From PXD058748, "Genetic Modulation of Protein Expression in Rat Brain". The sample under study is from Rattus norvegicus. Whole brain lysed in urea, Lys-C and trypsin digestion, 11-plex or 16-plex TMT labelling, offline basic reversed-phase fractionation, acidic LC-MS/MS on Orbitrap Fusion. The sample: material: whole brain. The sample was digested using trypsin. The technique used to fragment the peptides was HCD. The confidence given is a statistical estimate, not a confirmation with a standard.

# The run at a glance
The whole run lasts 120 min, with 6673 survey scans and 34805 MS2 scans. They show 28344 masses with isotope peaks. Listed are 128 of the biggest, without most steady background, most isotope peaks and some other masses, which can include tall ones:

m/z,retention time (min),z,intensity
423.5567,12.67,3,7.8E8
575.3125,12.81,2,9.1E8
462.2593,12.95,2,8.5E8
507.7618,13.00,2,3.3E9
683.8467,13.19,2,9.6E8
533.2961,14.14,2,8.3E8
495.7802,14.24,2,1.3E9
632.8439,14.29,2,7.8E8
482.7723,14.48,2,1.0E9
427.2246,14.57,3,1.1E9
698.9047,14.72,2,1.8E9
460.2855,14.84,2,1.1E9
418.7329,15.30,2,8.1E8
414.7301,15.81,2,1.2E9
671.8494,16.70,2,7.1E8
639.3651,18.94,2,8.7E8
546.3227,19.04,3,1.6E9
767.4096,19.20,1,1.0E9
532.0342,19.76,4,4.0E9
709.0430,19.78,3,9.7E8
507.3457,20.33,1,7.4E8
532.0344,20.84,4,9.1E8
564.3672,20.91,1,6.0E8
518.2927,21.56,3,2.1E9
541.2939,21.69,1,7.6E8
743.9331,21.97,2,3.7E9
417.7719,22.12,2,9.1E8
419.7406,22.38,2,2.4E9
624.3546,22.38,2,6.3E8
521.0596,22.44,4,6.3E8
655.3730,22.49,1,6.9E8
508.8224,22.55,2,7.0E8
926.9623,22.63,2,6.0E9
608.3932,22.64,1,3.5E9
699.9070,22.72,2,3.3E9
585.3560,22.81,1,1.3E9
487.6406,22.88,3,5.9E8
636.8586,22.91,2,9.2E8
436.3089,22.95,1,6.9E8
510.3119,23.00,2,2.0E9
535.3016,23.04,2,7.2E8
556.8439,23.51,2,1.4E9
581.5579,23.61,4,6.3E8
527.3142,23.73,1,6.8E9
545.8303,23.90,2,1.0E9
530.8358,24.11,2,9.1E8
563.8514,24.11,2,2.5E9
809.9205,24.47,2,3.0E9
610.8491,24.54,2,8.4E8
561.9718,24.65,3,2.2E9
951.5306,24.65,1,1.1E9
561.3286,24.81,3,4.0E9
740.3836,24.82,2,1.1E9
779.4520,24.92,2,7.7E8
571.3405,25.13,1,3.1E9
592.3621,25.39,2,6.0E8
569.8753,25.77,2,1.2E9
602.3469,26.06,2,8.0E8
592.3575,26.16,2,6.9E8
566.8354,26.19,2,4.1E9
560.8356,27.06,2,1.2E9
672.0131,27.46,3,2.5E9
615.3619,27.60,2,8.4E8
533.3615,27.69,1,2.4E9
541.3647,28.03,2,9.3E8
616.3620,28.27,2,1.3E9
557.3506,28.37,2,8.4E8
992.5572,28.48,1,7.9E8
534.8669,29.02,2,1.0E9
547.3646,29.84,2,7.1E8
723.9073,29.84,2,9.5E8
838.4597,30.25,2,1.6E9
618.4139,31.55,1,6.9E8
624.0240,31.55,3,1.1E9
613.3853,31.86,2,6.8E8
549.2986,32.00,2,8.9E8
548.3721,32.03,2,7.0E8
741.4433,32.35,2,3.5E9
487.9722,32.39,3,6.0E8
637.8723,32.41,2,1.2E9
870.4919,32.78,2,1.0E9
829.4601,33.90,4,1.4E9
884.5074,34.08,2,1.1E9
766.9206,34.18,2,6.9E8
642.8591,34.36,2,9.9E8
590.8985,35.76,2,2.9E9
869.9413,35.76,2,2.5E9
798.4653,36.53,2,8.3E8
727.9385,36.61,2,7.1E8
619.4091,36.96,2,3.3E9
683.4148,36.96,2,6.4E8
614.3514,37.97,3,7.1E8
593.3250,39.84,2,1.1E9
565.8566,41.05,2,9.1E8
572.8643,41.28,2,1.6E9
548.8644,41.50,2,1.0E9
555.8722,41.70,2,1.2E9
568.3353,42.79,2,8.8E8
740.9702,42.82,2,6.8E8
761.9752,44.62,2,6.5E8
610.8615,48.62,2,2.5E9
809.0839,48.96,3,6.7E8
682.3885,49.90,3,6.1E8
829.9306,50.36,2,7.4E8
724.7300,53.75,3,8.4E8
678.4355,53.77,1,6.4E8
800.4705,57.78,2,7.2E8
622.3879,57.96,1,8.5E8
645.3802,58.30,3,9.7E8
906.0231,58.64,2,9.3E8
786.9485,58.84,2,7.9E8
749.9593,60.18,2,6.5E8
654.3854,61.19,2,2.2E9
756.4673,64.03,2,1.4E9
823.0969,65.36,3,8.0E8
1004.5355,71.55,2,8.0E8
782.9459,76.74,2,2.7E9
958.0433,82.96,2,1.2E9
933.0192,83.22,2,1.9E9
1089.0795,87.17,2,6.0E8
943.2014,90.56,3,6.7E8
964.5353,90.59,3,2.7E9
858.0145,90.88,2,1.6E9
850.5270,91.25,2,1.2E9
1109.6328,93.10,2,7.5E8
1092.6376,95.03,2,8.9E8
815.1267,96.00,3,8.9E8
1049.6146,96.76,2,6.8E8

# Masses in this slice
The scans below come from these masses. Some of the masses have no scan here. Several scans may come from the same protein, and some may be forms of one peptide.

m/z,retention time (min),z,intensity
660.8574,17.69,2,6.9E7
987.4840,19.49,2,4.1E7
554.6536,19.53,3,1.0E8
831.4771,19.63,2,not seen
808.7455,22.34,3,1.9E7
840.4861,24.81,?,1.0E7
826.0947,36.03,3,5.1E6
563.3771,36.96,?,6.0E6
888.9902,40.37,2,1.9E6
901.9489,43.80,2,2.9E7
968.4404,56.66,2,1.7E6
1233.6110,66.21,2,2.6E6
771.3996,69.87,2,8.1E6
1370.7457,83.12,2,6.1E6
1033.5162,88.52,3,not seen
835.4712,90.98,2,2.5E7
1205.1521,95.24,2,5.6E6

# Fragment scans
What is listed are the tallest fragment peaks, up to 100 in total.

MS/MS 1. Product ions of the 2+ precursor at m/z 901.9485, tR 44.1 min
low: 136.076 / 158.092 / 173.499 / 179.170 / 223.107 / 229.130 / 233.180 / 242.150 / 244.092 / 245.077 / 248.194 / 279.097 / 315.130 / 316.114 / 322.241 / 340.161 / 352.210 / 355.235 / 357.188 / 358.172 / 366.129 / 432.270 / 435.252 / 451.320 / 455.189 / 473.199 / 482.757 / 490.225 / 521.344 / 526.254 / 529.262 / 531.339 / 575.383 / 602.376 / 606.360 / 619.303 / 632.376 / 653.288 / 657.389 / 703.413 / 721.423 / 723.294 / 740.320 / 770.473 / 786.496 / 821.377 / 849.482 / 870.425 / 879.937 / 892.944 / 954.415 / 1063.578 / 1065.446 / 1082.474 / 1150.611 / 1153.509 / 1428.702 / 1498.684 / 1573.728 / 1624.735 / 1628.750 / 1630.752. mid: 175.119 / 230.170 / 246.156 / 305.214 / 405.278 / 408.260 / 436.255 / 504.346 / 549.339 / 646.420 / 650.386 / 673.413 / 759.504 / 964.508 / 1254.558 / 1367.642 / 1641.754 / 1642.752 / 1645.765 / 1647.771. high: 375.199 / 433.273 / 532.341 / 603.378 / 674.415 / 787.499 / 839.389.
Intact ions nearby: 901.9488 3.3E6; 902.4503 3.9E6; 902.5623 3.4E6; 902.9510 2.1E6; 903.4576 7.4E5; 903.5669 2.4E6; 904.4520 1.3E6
Rank 1: [TMTpro]-MLTAQDVSYDEAR
Match probability: 99%
Explained peaks: 136.076 Y immonium, 158.092 y1-NH3, 175.119 y1, 229.130 y2-NH3, 246.156 y2, 305.214 tag ion, 315.130 int(AQD), 316.114 int(DEA), 357.188 y3-H2O, 358.172 y3-NH3, 366.129 int(SYD), 375.199 y3, 408.260 a1, 436.255 b1, 473.199 y4-NH3, 490.225 y4, 521.344 a2, 549.339 b2, 632.376 b3-H2O, 650.386 b3, 653.288 y5, 703.413 b4-H2O, 721.423 b4, 723.294 y6-NH3, 740.320 y6, 821.377 y7-H2O, 839.389 y7, 849.482 b5, 892.944 prec-H2O 2+, 954.415 y8, 964.508 b6, 1063.578 b7, 1065.446 y9-NH3, 1082.474 y9, 1150.611 b8, 1153.509 y10, 1254.558 y11, 1367.642 y12, 1428.702 b10

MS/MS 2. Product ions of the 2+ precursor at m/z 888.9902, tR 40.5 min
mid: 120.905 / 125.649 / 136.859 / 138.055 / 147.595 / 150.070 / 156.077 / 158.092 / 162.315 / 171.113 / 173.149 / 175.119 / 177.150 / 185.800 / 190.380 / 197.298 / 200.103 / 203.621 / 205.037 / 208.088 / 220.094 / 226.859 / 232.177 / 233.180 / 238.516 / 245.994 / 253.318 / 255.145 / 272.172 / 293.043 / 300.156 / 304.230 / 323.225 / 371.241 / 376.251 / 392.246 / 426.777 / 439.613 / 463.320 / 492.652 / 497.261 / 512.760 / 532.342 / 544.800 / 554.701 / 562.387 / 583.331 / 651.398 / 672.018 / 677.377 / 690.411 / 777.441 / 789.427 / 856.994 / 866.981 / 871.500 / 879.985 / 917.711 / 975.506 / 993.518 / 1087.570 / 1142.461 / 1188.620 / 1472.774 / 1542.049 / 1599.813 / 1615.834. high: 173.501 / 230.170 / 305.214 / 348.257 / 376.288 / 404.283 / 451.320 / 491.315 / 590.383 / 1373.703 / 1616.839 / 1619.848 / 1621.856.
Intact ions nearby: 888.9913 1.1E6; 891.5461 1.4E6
Rank 1: [TMTpro]-VGGATSESLAQTVPR
Match probability: 99%
Explained peaks: 158.092 y1-NH3, 175.119 y1, 255.145 y2-NH3, 272.172 y2, 305.214 tag ion, 371.241 y3, 376.288 a1, 404.283 b1, 690.411 b5, 777.441 b6, 871.500 y8, 879.985 prec-H2O 2+, 975.506 b8-H2O, 993.518 b8, 1087.570 y10, 1188.620 y11, 1373.703 y14

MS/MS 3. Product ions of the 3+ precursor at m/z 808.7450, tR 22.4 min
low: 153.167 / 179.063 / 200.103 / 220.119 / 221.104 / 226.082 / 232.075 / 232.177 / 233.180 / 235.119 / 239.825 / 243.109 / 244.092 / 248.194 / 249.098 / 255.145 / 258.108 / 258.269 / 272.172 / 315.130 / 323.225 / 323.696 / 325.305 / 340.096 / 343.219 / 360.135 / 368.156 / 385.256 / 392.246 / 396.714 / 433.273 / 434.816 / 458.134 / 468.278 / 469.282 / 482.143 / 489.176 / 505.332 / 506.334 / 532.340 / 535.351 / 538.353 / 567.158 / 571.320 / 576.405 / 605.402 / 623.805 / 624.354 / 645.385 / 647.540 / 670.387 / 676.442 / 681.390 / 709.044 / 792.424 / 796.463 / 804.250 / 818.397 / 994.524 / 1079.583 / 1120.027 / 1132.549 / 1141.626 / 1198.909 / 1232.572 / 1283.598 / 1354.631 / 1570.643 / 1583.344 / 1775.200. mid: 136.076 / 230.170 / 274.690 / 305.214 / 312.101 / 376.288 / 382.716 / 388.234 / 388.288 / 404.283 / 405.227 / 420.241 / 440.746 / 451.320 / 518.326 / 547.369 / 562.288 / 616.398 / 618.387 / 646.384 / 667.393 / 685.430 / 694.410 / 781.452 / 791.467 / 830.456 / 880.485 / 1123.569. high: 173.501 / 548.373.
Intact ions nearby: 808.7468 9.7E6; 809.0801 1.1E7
Rank 1: [TMTpro]-VNQYANEC[Carbamidomethyl]AQEQHPK[TMTpro]
Match probability: 99%
Explained peaks: 136.076 Y immonium, 200.103 int(AQ), 226.082 int(NE-H2O), 232.075 int(C[Carbamidomethyl]A), 235.119 int(HP), 243.109 int(NQ), 244.092 int(NE), 258.108 int(QE), 274.690 y2 2+, 305.214 tag ion, 315.130 int(ANE), 343.219 y3 2+, 360.135 int(C[Carbamidomethyl]AQ), 376.288 a1, 404.283 b1, 451.320 y1, 489.176 int(EC[Carbamidomethyl]AQ), 518.326 b2, 548.373 y2, 571.320 y7 2+, 618.387 a3, 646.384 b3, 685.430 y3, 792.424 b4-NH3, 796.463 y4-NH3, 880.485 b5, 994.524 b6, 1123.569 b7, 1141.626 y7, 1283.598 b8, 1354.631 b9

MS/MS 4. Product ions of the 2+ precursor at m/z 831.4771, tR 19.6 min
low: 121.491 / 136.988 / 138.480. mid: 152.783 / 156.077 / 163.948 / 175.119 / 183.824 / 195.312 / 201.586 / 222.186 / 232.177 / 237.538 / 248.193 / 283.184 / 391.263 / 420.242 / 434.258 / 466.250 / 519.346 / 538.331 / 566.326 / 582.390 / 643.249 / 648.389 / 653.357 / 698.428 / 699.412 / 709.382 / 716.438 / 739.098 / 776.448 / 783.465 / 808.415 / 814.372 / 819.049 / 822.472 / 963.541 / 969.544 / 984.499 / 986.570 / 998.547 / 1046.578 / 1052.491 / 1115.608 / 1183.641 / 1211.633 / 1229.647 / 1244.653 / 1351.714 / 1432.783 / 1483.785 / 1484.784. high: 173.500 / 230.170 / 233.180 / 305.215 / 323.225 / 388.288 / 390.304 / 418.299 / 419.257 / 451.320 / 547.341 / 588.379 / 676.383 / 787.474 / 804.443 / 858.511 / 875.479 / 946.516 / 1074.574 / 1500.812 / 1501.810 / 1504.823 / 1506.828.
Rank 1: [TMTpro]-LEEQAAQHK[TMTpro]
Match probability: 99%
Explained peaks: 305.215 tag ion, 390.304 a1, 418.299 b1, 451.320 y1, 519.346 a2, 547.341 b2, 588.379 y2, 648.389 a3, 676.383 b3, 698.428 y3-H2O, 699.412 y3-NH3, 716.438 y3, 776.448 a4, 787.474 y4, 804.443 b4, 822.472 prec-H2O 2+, 858.511 y5, 875.479 b5, 946.516 b6, 969.544 y6-NH3, 986.570 y6, 1046.578 a7, 1074.574 b7, 1115.608 y7, 1183.641 a8, 1211.633 b8, 1244.653 y8

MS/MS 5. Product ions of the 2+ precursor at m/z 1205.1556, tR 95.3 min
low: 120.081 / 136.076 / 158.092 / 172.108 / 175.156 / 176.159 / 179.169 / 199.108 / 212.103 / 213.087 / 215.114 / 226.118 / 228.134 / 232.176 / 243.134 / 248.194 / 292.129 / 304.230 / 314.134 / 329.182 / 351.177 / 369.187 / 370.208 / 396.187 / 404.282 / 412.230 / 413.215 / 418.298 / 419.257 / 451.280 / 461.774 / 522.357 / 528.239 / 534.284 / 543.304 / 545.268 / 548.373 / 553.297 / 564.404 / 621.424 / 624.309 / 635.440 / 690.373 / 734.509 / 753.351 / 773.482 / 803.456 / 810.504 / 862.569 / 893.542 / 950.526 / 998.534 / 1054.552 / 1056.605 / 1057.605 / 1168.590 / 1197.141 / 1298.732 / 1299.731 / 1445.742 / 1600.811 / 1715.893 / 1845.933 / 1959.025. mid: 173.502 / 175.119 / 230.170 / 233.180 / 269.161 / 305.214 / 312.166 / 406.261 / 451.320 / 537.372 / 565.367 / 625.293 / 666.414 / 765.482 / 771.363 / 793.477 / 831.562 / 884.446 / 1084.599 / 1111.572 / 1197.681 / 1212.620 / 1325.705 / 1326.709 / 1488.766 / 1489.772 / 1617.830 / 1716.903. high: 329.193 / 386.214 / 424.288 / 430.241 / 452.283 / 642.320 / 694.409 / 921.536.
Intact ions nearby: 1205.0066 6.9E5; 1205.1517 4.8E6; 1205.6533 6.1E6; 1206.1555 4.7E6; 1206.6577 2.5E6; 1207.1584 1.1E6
Rank 1: [TMTpro]-FLEVQYLTGGLIEPDTPGR
Match probability: 99%
Explained peaks: 120.081 F immonium, 136.076 Y immonium, 158.092 y1-NH3, 175.119 y1, 199.108 int(TP), 213.087 int(PD), 215.114 y2-NH3, 228.134 int(VQ), 243.134 int(LE), 292.129 int(QY), 305.214 tag ion, 312.166 y3-NH3, 314.134 int(PDT), 329.182 int(LTGG), 329.193 y3, 412.230 y4-H2O, 413.215 y4-NH3, 424.288 a1, 430.241 y4, 452.283 b1, 528.239 y5-NH3, 537.372 a2, 545.268 y5, 565.367 b2, 624.309 y6-H2O, 625.293 y6-NH3, 642.320 y6, 666.414 a3, 694.409 b3, 753.351 y7-H2O, 765.482 a4, 771.363 y7, 793.477 b4, 884.446 y8, 893.542 a5, 921.536 b5, 1054.552 y10, 1056.605 a6, 1084.599 b6, 1111.572 y11, 1197.681 b7, 1212.620 y12, 1298.732 b8, 1299.731 b8 isotope, 1325.705 y13, 1488.766 y14, 1489.772 y14 isotope, 1715.893 y16

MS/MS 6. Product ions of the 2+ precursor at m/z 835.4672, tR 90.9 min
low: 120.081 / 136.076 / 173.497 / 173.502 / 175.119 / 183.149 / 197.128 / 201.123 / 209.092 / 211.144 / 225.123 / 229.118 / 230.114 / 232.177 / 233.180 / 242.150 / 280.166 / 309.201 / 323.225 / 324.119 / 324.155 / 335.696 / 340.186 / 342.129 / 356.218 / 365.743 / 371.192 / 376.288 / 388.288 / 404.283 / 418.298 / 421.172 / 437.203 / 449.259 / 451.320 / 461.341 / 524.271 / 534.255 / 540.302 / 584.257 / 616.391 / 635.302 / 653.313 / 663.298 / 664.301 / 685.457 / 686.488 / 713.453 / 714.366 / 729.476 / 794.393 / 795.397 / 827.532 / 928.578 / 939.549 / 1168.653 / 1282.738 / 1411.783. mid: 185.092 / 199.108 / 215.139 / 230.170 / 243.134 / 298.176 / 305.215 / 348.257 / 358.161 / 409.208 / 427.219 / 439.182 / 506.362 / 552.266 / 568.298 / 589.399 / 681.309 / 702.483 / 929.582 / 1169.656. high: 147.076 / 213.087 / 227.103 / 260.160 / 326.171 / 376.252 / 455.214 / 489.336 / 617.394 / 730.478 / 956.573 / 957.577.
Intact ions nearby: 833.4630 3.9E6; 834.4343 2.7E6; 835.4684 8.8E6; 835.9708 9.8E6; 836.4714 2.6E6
Rank 1: [TMTpro]-ALQLPEPDLEIQ
Match probability: 99%
Explained peaks: 147.076 y1, 183.149 int(LP-CO), 185.092 int(PD-CO), 199.108 int(PE-CO), 201.123 int(DL-CO), 209.092 int(PE-H2O), 211.144 int(LP), 213.087 int(PD), 227.103 int(PE), 229.118 int(DL), 242.150 y2-H2O, 243.134 y2-NH3, 260.160 y2, 305.215 tag ion, 324.119 int(EPD-H2O), 324.155 int(PEP), 326.171 int(PDL), 340.186 int(LPE), 342.129 int(EPD), 348.257 a1, 356.218 int(LEI), 358.161 int(DLE), 371.192 y3-H2O, 376.252 b1, 439.182 int(PEPD), 455.214 int(EPDL), 461.341 a2, 489.336 b2, 552.266 int(PEPDL), 568.298 int(PDLEI), 589.399 a3, 617.394 b3, 681.309 int(PEPDLE), 702.483 a4, 713.453 b4-NH3, 714.366 y6, 730.478 b4, 827.532 b5, 928.578 a6, 939.549 b6-NH3, 956.573 b6, 957.577 b6 isotope, 1168.653 b8

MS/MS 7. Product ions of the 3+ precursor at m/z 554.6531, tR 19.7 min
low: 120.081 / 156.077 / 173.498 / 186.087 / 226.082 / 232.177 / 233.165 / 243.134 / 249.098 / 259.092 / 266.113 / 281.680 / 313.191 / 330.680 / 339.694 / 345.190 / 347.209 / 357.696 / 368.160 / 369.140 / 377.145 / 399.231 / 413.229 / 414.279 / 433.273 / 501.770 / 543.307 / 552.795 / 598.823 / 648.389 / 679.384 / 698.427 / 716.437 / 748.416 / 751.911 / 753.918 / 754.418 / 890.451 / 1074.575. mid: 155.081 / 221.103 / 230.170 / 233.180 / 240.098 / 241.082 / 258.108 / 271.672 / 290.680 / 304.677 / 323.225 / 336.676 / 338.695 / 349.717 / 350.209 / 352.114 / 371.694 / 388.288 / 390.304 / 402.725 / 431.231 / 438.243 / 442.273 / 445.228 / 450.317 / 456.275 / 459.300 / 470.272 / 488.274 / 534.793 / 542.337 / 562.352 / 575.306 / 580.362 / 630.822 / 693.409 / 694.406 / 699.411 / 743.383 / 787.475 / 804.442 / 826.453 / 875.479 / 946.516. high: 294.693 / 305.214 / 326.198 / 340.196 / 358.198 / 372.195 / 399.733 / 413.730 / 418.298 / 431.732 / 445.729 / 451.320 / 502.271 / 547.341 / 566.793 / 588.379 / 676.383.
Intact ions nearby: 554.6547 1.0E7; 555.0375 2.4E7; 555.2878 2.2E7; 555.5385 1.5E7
The same neutral mass as scan 4, at another charge and at about the same time. Shared peaks include scan 4's b4, b5, b6, b7, y1, y2, y3 and y4.
Rank 1: [TMTpro]-LEEQAAQHK[TMTpro]
Match probability: 99%
Explained peaks: 294.693 y2 2+, 305.214 tag ion, 350.209 y3-NH3 2+, 390.304 a1, 418.298 b1, 451.320 y1, 547.341 b2, 588.379 y2, 648.389 a3, 676.383 b3, 698.427 y3-H2O, 699.411 y3-NH3, 716.437 y3, 787.475 y4, 804.442 b4, 875.479 b5, 946.516 b6, 1074.575 b7

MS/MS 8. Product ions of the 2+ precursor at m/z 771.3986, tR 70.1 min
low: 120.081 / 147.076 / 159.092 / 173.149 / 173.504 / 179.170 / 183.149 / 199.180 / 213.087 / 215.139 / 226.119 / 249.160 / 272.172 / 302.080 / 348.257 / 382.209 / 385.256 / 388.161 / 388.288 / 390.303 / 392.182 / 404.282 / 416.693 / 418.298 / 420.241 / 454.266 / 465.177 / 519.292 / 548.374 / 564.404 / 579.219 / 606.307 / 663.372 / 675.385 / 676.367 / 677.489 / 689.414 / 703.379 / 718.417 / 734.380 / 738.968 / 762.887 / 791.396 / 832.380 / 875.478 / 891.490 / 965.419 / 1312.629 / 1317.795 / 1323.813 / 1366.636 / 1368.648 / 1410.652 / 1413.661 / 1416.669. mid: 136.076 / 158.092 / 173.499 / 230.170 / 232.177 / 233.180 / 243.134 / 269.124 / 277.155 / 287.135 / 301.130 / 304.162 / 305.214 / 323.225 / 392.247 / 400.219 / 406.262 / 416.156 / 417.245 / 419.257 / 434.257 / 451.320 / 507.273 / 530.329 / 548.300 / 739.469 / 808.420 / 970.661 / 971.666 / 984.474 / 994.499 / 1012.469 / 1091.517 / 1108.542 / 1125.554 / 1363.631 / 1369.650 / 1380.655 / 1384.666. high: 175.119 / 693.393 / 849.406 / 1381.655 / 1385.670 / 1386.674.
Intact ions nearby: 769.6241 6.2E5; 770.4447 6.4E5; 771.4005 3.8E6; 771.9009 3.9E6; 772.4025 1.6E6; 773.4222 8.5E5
Rank 1: [TMTpro]-ENWDYLLER
Match probability: 99%
Explained peaks: 136.076 Y immonium, 158.092 y1-NH3, 159.092 W immonium, 175.119 y1, 215.139 int(LE-CO), 243.134 int(LE), 249.160 int(YL-CO), 277.155 int(YL), 287.135 y2-NH3, 301.130 int(NW), 304.162 y2, 305.214 tag ion, 392.182 int(DYL), 400.219 y3-NH3, 406.262 a1, 416.156 int(NWD), 417.245 y3, 434.257 b1, 465.177 int(WDY), 530.329 y4, 548.300 b2, 579.219 int(NWDY), 675.385 y5-H2O, 676.367 y5-NH3, 693.393 y5, 734.380 b3, 762.887 prec-NH3 2+, 791.396 y6-NH3, 808.420 y6, 832.380 b4-NH3, 849.406 b4, 984.474 a5, 994.499 y7, 1012.469 b5, 1091.517 y8-NH3, 1108.542 y8, 1125.554 b6

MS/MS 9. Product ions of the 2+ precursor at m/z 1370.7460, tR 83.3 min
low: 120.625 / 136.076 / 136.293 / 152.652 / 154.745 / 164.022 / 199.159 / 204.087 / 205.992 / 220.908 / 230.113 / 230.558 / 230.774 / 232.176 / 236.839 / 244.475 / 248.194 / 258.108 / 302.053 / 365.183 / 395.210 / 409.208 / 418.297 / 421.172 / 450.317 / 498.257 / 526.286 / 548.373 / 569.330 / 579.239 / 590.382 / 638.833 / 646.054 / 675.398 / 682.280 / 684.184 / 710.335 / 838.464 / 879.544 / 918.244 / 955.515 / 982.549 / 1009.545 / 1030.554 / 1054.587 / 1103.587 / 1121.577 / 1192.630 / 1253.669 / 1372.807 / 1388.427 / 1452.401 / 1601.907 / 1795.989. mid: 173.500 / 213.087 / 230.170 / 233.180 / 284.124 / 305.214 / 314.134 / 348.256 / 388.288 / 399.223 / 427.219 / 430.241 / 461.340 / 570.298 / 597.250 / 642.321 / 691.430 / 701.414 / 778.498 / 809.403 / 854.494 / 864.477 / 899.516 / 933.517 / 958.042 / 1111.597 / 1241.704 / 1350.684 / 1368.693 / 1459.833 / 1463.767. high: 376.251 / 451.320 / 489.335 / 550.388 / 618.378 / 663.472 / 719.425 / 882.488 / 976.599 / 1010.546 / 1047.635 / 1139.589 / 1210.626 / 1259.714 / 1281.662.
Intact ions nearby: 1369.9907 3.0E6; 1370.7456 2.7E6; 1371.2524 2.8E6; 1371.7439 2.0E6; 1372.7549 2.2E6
Rank 1: [TMTpro]-AIETYQEAASLPDAPTDLVK[TMTpro]
Match probability: 99%
Explained peaks: 136.076 Y immonium, 213.087 int(PD), 230.113 int(AAS), 258.108 int(QE), 284.124 int(PDA), 305.214 tag ion, 314.134 int(PTD), 348.256 a1, 376.251 b1, 421.172 int(YQE), 427.219 int(PTDL), 451.320 y1, 461.340 a2, 489.335 b2, 526.286 int(PTDLV), 550.388 y2, 590.382 a3, 597.250 int(PDAPTD), 618.378 b3, 663.472 y3, 691.430 a4, 701.414 b4-H2O, 719.425 b4, 778.498 y4, 854.494 a5, 864.477 b5-H2O, 879.544 y5, 882.488 b5, 976.599 y6, 982.549 a6, 1010.546 b6, 1047.635 y7, 1111.597 a7, 1121.577 b7-H2O, 1139.589 b7, 1210.626 b8, 1241.704 y9-H2O, 1253.669 a9, 1259.714 y9, 1281.662 b9, 1350.684 b10-H2O, 1368.693 b10, 1372.807 y10, 1459.833 y11, 1463.767 b11-H2O, 1601.907 y13

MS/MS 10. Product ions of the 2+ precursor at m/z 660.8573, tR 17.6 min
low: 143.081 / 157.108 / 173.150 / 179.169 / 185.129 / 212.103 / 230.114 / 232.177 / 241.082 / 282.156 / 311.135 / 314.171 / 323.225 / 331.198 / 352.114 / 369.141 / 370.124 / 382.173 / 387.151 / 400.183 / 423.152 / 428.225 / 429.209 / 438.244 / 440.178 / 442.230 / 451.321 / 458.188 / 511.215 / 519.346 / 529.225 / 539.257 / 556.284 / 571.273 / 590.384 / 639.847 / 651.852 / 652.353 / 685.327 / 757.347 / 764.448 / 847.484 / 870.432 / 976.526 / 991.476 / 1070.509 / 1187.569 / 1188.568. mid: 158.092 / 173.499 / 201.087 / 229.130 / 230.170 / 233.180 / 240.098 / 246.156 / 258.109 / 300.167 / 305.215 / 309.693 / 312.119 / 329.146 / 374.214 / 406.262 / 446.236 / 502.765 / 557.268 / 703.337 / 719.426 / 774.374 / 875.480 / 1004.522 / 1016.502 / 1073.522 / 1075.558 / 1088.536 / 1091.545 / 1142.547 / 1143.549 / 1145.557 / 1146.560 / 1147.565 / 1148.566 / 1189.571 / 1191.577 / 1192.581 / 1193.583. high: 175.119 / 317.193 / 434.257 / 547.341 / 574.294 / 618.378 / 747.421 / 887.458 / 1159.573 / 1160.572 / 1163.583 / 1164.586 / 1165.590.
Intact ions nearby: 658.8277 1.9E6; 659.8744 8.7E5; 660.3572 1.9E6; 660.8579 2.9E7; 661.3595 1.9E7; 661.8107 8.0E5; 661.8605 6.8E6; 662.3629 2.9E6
Rank 1: [TMTpro]-ELAEQEAAR
Match probability: 99%
Explained peaks: 143.081 int(AA), 157.108 y1-H2O, 158.092 y1-NH3, 175.119 y1, 185.129 int(LA), 201.087 int(AE), 229.130 y2-NH3, 230.114 int(EQ-CO), 240.098 int(EQ-H2O), 246.156 y2, 258.109 int(EQ), 300.167 y3-NH3, 305.215 tag ion, 311.135 int(AEQ-H2O), 314.171 int(LAE), 317.193 y3, 329.146 int(AEQ), 369.141 int(EQE-H2O), 387.151 int(EQE), 400.183 int(QEAA), 406.262 a1, 428.225 y4-H2O, 429.209 y4-NH3, 434.257 b1, 442.230 int(LAEQ), 446.236 y4, 458.188 int(AEQE), 519.346 a2, 547.341 b2, 556.284 y5-H2O, 557.268 y5-NH3, 574.294 y5, 590.384 a3, 618.378 b3, 651.852 prec-H2O 2+, 652.353 prec-H2O 2+ isotope, 685.327 y6-H2O, 703.337 y6, 719.426 a4, 747.421 b4, 757.347 y7-NH3, 774.374 y7, 847.484 a5, 870.432 y8-NH3, 875.480 b5, 887.458 y8, 976.526 a6, 1004.522 b6, 1075.558 b7

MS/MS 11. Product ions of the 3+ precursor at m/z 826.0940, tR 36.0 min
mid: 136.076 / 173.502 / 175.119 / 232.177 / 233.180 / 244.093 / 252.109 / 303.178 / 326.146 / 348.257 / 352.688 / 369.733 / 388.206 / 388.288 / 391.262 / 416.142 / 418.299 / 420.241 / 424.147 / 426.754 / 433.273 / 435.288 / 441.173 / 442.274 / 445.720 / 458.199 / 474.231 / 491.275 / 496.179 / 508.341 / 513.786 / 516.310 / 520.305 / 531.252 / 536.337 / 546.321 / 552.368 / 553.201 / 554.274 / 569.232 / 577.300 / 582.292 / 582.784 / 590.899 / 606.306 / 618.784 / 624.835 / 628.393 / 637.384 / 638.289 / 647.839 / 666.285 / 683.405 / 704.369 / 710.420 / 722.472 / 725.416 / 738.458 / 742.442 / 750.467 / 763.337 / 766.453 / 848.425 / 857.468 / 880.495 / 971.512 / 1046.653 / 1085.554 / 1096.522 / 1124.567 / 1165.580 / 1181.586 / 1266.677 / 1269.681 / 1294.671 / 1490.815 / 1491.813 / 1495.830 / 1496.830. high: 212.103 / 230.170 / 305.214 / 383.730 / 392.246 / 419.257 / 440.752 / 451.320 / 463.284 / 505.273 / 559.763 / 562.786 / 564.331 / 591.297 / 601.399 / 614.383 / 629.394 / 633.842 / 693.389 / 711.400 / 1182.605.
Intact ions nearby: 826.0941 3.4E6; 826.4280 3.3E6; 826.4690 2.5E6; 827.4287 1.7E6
Rank 1: [TMTpro]-NPLHNEDGLPNNDQYK[TMTpro]
Match probability: 99%
Explained peaks: 136.076 Y immonium, 212.103 int(PN), 244.093 int(NE), 252.109 int(HN), 305.214 tag ion, 326.146 int(PNN), 383.730 b4 2+, 391.262 a1, 416.142 int(NEDG), 419.257 b1, 440.752 b5 2+, 441.173 int(PNND), 451.320 y1, 496.179 int(HNED), 505.273 b6 2+, 516.310 b2, 554.274 b7-NH3 2+, 562.786 b7 2+, 569.232 int(PNNDQ), 582.292 b8-H2O 2+, 582.784 b8-NH3 2+, 591.297 b8 2+, 601.399 a3, 614.383 y2, 629.394 b3, 647.839 b9 2+, 725.416 y3-NH3, 738.458 a4, 742.442 y3, 766.453 b4, 857.468 y4, 880.495 b5, 971.512 y5, 1085.554 y6, 1124.567 b7, 1165.580 y7-NH3, 1181.586 b8, 1182.605 y7, 1266.677 a9, 1294.671 b9

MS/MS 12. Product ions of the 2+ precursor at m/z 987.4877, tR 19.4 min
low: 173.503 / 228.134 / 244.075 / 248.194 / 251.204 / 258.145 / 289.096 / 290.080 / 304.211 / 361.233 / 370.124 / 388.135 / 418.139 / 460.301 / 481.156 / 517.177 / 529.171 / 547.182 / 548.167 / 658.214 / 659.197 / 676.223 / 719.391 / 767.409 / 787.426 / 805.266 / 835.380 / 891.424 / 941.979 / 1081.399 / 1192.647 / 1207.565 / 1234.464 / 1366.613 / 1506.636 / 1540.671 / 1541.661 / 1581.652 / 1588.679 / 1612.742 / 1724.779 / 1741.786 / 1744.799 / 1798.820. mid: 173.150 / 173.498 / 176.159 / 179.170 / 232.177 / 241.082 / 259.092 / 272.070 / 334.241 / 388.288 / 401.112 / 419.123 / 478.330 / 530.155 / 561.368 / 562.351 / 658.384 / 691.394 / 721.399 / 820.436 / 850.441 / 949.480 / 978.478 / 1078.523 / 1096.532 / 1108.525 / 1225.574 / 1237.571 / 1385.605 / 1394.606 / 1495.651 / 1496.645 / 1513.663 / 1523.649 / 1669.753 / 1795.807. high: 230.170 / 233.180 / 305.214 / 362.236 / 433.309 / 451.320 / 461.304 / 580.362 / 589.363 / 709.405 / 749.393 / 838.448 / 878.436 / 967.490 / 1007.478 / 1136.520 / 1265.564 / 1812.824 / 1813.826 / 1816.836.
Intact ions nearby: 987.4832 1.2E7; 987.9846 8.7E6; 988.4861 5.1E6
Rank 1: [TMTpro]-GVQC[Carbamidomethyl]EEEEEEK[TMTpro]
Match probability: 99%
Explained peaks: 228.134 int(VQ), 241.082 int(EE-H2O), 259.092 int(EE), 272.070 int(C[Carbamidomethyl]E-H2O), 289.096 int(QC[Carbamidomethyl]), 290.080 int(C[Carbamidomethyl]E), 305.214 tag ion, 334.241 a1, 362.236 b1, 370.124 int(EEE-H2O), 388.135 int(EEE), 401.112 int(C[Carbamidomethyl]EE-H2O), 418.139 int(QC[Carbamidomethyl]E), 419.123 int(C[Carbamidomethyl]EE), 433.309 a2, 451.320 y1, 461.304 b2, 517.177 int(EEEE), 547.182 int(QC[Carbamidomethyl]EE), 548.167 int(C[Carbamidomethyl]EEE), 561.368 a3, 562.351 y2-H2O, 580.362 y2, 589.363 b3, 691.394 y3-H2O, 709.405 y3, 721.399 a4, 749.393 b4, 820.436 y4-H2O, 838.448 y4, 850.441 a5, 878.436 b5, 949.480 y5-H2O, 967.490 y5, 978.478 prec-H2O 2+, 1007.478 b6, 1078.523 y6-H2O, 1096.532 y6, 1108.525 a7, 1136.520 b7, 1207.565 y7-H2O, 1225.574 y7, 1237.571 a8, 1265.564 b8, 1366.613 a9, 1385.605 y8, 1394.606 b9, 1495.651 y9-H2O, 1496.645 y9-NH3, 1513.663 y9, 1523.649 b10, 1612.742 y10

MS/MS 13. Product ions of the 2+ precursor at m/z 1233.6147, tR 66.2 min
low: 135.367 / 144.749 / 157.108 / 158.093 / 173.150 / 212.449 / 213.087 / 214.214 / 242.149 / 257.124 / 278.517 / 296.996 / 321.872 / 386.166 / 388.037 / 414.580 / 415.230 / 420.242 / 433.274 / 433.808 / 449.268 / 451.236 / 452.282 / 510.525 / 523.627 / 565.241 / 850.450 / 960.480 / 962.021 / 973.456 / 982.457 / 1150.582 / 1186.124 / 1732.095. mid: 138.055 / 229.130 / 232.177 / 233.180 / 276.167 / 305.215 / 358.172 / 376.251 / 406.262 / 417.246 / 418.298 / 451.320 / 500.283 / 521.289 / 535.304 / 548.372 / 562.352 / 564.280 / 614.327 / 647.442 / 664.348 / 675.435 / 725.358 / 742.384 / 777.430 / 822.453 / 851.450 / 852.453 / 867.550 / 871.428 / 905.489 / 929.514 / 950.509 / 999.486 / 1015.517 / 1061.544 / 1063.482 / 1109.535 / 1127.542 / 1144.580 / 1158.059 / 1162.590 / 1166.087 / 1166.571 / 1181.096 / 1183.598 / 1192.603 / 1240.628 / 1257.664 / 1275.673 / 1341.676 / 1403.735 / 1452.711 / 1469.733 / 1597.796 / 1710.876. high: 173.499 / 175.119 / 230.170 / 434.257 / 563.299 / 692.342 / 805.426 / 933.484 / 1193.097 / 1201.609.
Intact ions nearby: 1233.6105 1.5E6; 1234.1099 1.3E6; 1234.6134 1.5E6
Rank 1: [TMTpro]-EEELQQTLQQEQNM[Oxidation]LER
Match probability: 90%
Explained peaks: 157.108 y1-H2O, 158.093 y1-NH3, 175.119 y1, 305.215 tag ion, 358.172 int(QQT), 386.166 int(QQE), 406.262 a1, 417.246 y3, 434.257 b1, 500.283 y4-CH4SO, 535.304 a2, 563.299 b2, 564.280 y4, 614.327 y5-CH4SO, 664.348 a3, 692.342 b3, 742.384 y6-CH4SO, 777.430 a4, 805.426 b4, 871.428 y7-CH4SO, 905.489 a5, 933.484 b5, 999.486 y8-CH4SO, 1061.544 b6, 1063.482 y8, 1127.542 y9-CH4SO, 1144.580 b7-H2O, 1162.590 b7, 1201.609 prec-CH4SO 2+, 1240.628 y10-CH4SO, 1257.664 b8-H2O, 1275.673 b8, 1341.676 y11-CH4SO, 1403.735 b9, 1469.733 y12-CH4SO, 1597.796 y13-CH4SO, 1710.876 y14-CH4SO

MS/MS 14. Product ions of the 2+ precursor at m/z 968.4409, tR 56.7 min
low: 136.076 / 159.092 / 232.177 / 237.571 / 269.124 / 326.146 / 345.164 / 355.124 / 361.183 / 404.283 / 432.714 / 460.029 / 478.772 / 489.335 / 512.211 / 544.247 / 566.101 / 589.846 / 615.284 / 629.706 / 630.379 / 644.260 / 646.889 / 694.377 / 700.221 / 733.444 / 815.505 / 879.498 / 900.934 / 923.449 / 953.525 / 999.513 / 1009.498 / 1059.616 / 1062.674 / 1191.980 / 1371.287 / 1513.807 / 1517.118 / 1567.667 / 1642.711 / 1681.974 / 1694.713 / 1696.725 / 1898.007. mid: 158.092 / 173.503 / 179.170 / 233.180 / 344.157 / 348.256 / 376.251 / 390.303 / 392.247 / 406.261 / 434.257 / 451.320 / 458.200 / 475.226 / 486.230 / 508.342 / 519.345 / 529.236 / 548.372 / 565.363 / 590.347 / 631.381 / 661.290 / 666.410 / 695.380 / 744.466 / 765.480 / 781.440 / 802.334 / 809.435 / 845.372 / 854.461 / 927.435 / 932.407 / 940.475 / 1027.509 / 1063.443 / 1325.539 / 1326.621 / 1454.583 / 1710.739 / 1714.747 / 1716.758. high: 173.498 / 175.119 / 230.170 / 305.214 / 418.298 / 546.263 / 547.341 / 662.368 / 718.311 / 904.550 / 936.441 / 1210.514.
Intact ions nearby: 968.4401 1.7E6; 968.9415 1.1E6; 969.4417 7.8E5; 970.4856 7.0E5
Rank 1: [TMTpro]-LEDFMSTM[Oxidation]DANGER
Match probability: 99%
Explained peaks: 158.092 y1-NH3, 175.119 y1, 305.214 tag ion, 344.157 y3-NH3, 361.183 y3, 390.303 a1, 418.298 b1, 458.200 y4-NH3, 475.226 y4, 519.345 a2, 529.236 y5-NH3, 546.263 y5, 547.341 b2, 644.260 y6-NH3, 661.290 y6, 662.368 b3, 781.440 a4, 809.435 b4, 845.372 y8-CH4SO, 932.407 y9-CH4SO, 936.441 prec-CH4SO 2+, 940.475 b5, 999.513 a6, 1009.498 b6-H2O, 1027.509 b6, 1063.443 y10-CH4SO, 1210.514 y11-CH4SO, 1325.539 y12-CH4SO, 1326.621 b9-CH4SO, 1454.583 y13-CH4SO

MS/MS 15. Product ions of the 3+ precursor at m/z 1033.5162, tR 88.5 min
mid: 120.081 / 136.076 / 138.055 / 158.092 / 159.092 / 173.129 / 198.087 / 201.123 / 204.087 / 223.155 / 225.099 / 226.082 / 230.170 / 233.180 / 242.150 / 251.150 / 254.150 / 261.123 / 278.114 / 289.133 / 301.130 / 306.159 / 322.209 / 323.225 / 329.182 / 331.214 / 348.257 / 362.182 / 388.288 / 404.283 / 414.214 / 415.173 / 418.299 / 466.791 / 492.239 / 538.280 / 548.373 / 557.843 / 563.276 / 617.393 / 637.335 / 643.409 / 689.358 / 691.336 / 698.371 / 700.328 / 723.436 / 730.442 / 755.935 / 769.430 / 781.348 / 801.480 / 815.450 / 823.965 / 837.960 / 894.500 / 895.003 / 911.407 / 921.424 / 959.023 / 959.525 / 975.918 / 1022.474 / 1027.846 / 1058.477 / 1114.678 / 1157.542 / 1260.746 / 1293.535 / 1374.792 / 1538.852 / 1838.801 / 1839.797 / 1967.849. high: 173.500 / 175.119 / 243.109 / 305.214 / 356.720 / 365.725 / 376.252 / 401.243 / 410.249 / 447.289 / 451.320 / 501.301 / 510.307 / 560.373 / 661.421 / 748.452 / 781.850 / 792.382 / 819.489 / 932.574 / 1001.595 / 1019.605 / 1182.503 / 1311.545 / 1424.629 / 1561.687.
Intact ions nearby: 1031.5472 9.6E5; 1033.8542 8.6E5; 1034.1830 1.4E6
Rank 1: [TMTpro]-AALTSALSIQNYHLEC[Carbamidomethyl]TETQAWMR
Match probability: 99%
Explained peaks: 136.076 Y immonium, 158.092 y1-NH3, 159.092 W immonium, 173.129 int(LS-CO), 175.119 y1, 201.123 int(LS), 223.155 int(HL-CO), 242.150 int(IQ), 243.109 int(QN), 251.150 int(HL), 278.114 int(NY), 289.133 y2-NH3, 301.130 int(YH), 305.214 tag ion, 306.159 y2, 329.182 int(SIQ), 348.257 a1, 376.252 b1, 414.214 int(YHL), 415.173 int(NYH), 447.289 b2, 492.239 y3, 560.373 b3, 563.276 y4, 643.409 b4-H2O, 661.421 b4, 691.336 y5, 730.442 b5-H2O, 748.452 b5, 781.348 y12 2+, 781.850 y12 2+ isotope, 792.382 y6, 801.480 b6-H2O, 819.489 b6, 837.960 b13 2+, 894.500 b14 2+, 895.003 b14 2+ isotope, 921.424 y7, 932.574 b7, 959.023 b15 2+, 959.525 b15 2+ isotope, 1001.595 b8-H2O, 1019.605 b8, 1022.474 y8, 1027.846 prec-NH3 3+, 1114.678 b9-H2O, 1182.503 y9, 1260.746 b10, 1293.535 y10-H2O, 1311.545 y10, 1374.792 b11, 1424.629 y11, 1561.687 y12, 1838.801 y14, 1839.797 y14 isotope

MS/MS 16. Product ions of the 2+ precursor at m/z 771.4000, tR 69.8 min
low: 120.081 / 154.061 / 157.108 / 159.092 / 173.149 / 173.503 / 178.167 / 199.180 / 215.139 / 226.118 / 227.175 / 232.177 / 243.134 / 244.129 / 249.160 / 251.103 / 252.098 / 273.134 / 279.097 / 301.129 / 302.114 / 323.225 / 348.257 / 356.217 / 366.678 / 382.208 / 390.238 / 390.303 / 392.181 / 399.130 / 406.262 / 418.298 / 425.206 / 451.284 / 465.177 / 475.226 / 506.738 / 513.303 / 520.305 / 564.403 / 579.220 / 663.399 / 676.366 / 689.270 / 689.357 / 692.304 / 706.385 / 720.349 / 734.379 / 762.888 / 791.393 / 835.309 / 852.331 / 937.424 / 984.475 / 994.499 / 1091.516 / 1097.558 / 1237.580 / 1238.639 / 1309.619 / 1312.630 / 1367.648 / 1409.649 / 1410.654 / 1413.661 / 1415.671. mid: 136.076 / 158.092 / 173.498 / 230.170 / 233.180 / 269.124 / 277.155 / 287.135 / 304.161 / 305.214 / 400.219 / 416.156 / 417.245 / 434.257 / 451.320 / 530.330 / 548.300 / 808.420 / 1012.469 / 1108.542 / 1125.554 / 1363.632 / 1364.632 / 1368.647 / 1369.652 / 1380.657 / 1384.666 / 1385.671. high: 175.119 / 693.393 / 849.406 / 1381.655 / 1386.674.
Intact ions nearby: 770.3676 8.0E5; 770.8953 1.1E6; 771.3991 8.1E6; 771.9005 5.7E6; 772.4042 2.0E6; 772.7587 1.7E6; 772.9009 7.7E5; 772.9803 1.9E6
The same precursor as scan 8 and at about the same time. Shared peaks include scan 8's y1, y2, y3, y4, y5, y6, y7 and y8.
Rank 1: [TMTpro]-ENWDYLLER
Match probability: 99%
Explained peaks: 136.076 Y immonium, 157.108 y1-H2O, 158.092 y1-NH3, 159.092 W immonium, 175.119 y1, 199.180 int(LL-CO), 215.139 int(LE-CO), 227.175 int(LL), 243.134 int(LE), 249.160 int(YL-CO), 251.103 int(DY-CO), 273.134 int(NW-CO), 277.155 int(YL), 279.097 int(DY), 287.135 y2-NH3, 301.129 int(NW), 302.114 int(WD), 304.161 y2, 305.214 tag ion, 356.217 int(LLE), 390.238 int(YLL), 392.181 int(DYL), 400.219 y3-NH3, 406.262 a1, 416.156 int(NWD), 417.245 y3, 434.257 b1, 465.177 int(WDY), 513.303 y4-NH3, 520.305 a2, 530.330 y4, 548.300 b2, 579.220 int(NWDY), 676.366 y5-NH3, 693.393 y5, 706.385 a3, 734.379 b3, 762.888 prec-NH3 2+, 791.393 y6-NH3, 808.420 y6, 849.406 b4, 984.475 a5, 994.499 y7, 1012.469 b5, 1091.516 y8-NH3, 1097.558 a6, 1108.542 y8, 1125.554 b6, 1238.639 b7

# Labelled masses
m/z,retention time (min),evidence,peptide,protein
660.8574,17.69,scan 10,[TMTpro]-ELAEQEAAR,Plec
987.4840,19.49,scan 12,[TMTpro]-GVQC[Carbamidomethyl]EEEEEEK[TMTpro],Gphn
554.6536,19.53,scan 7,[TMTpro]-LEEQAAQHK[TMTpro],Plec
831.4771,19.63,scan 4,[TMTpro]-LEEQAAQHK[TMTpro],Plec
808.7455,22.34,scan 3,[TMTpro]-VNQYANEC[Carbamidomethyl]AQEQHPK[TMTpro],Spta1
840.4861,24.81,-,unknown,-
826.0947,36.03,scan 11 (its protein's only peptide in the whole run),[TMTpro]-NPLHNEDGLPNNDQYK[TMTpro],Grin2a (rests on one peptide)
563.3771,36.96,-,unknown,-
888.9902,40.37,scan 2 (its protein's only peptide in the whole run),[TMTpro]-VGGATSESLAQTVPR,Ddx24 (rests on one peptide)
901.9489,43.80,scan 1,[TMTpro]-MLTAQDVSYDEAR,Sptbn2
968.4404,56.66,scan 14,[TMTpro]-LEDFMSTM[Oxidation]DANGER,Sptbn2
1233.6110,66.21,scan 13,[TMTpro]-EEELQQTLQQEQNM[Oxidation]LER,Plec
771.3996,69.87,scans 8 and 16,[TMTpro]-ENWDYLLER,Spta1
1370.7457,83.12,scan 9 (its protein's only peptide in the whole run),[TMTpro]-AIETYQEAASLPDAPTDLVK[TMTpro],Asph (rests on one peptide)
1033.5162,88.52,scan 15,[TMTpro]-AALTSALSIQNYHLEC[Carbamidomethyl]TETQAWMR,Sptbn2
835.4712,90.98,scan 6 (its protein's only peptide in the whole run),[TMTpro]-ALQLPEPDLEIQ,Tmem126a (rests on one peptide)
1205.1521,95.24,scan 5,[TMTpro]-FLEVQYLTGGLIEPDTPGR,Plec

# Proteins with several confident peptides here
- Scans 1, 14 and 15: 3 peptides of Spectrin beta chain, non-erythrocytic 2 (Sptbn2, Q9QWN8). These scans cover residues 952-975, 1214-1227 and 1298-1310 of its 2388 residues.
- Scans 3, 8 and 16: 2 peptides of Spectrin alpha chain, erythrocytic 1 (Spta1, D4A678). These scans cover residues 215-229 and 1585-1593 of its 2415 residues.
- Scans 4, 5, 7, 10 and 13: 4 peptides of Plectin (Plec, P30427). These scans cover residues 2020-2028, 2103-2111, 2202-2218 and 4527-4545 of its 4687 residues.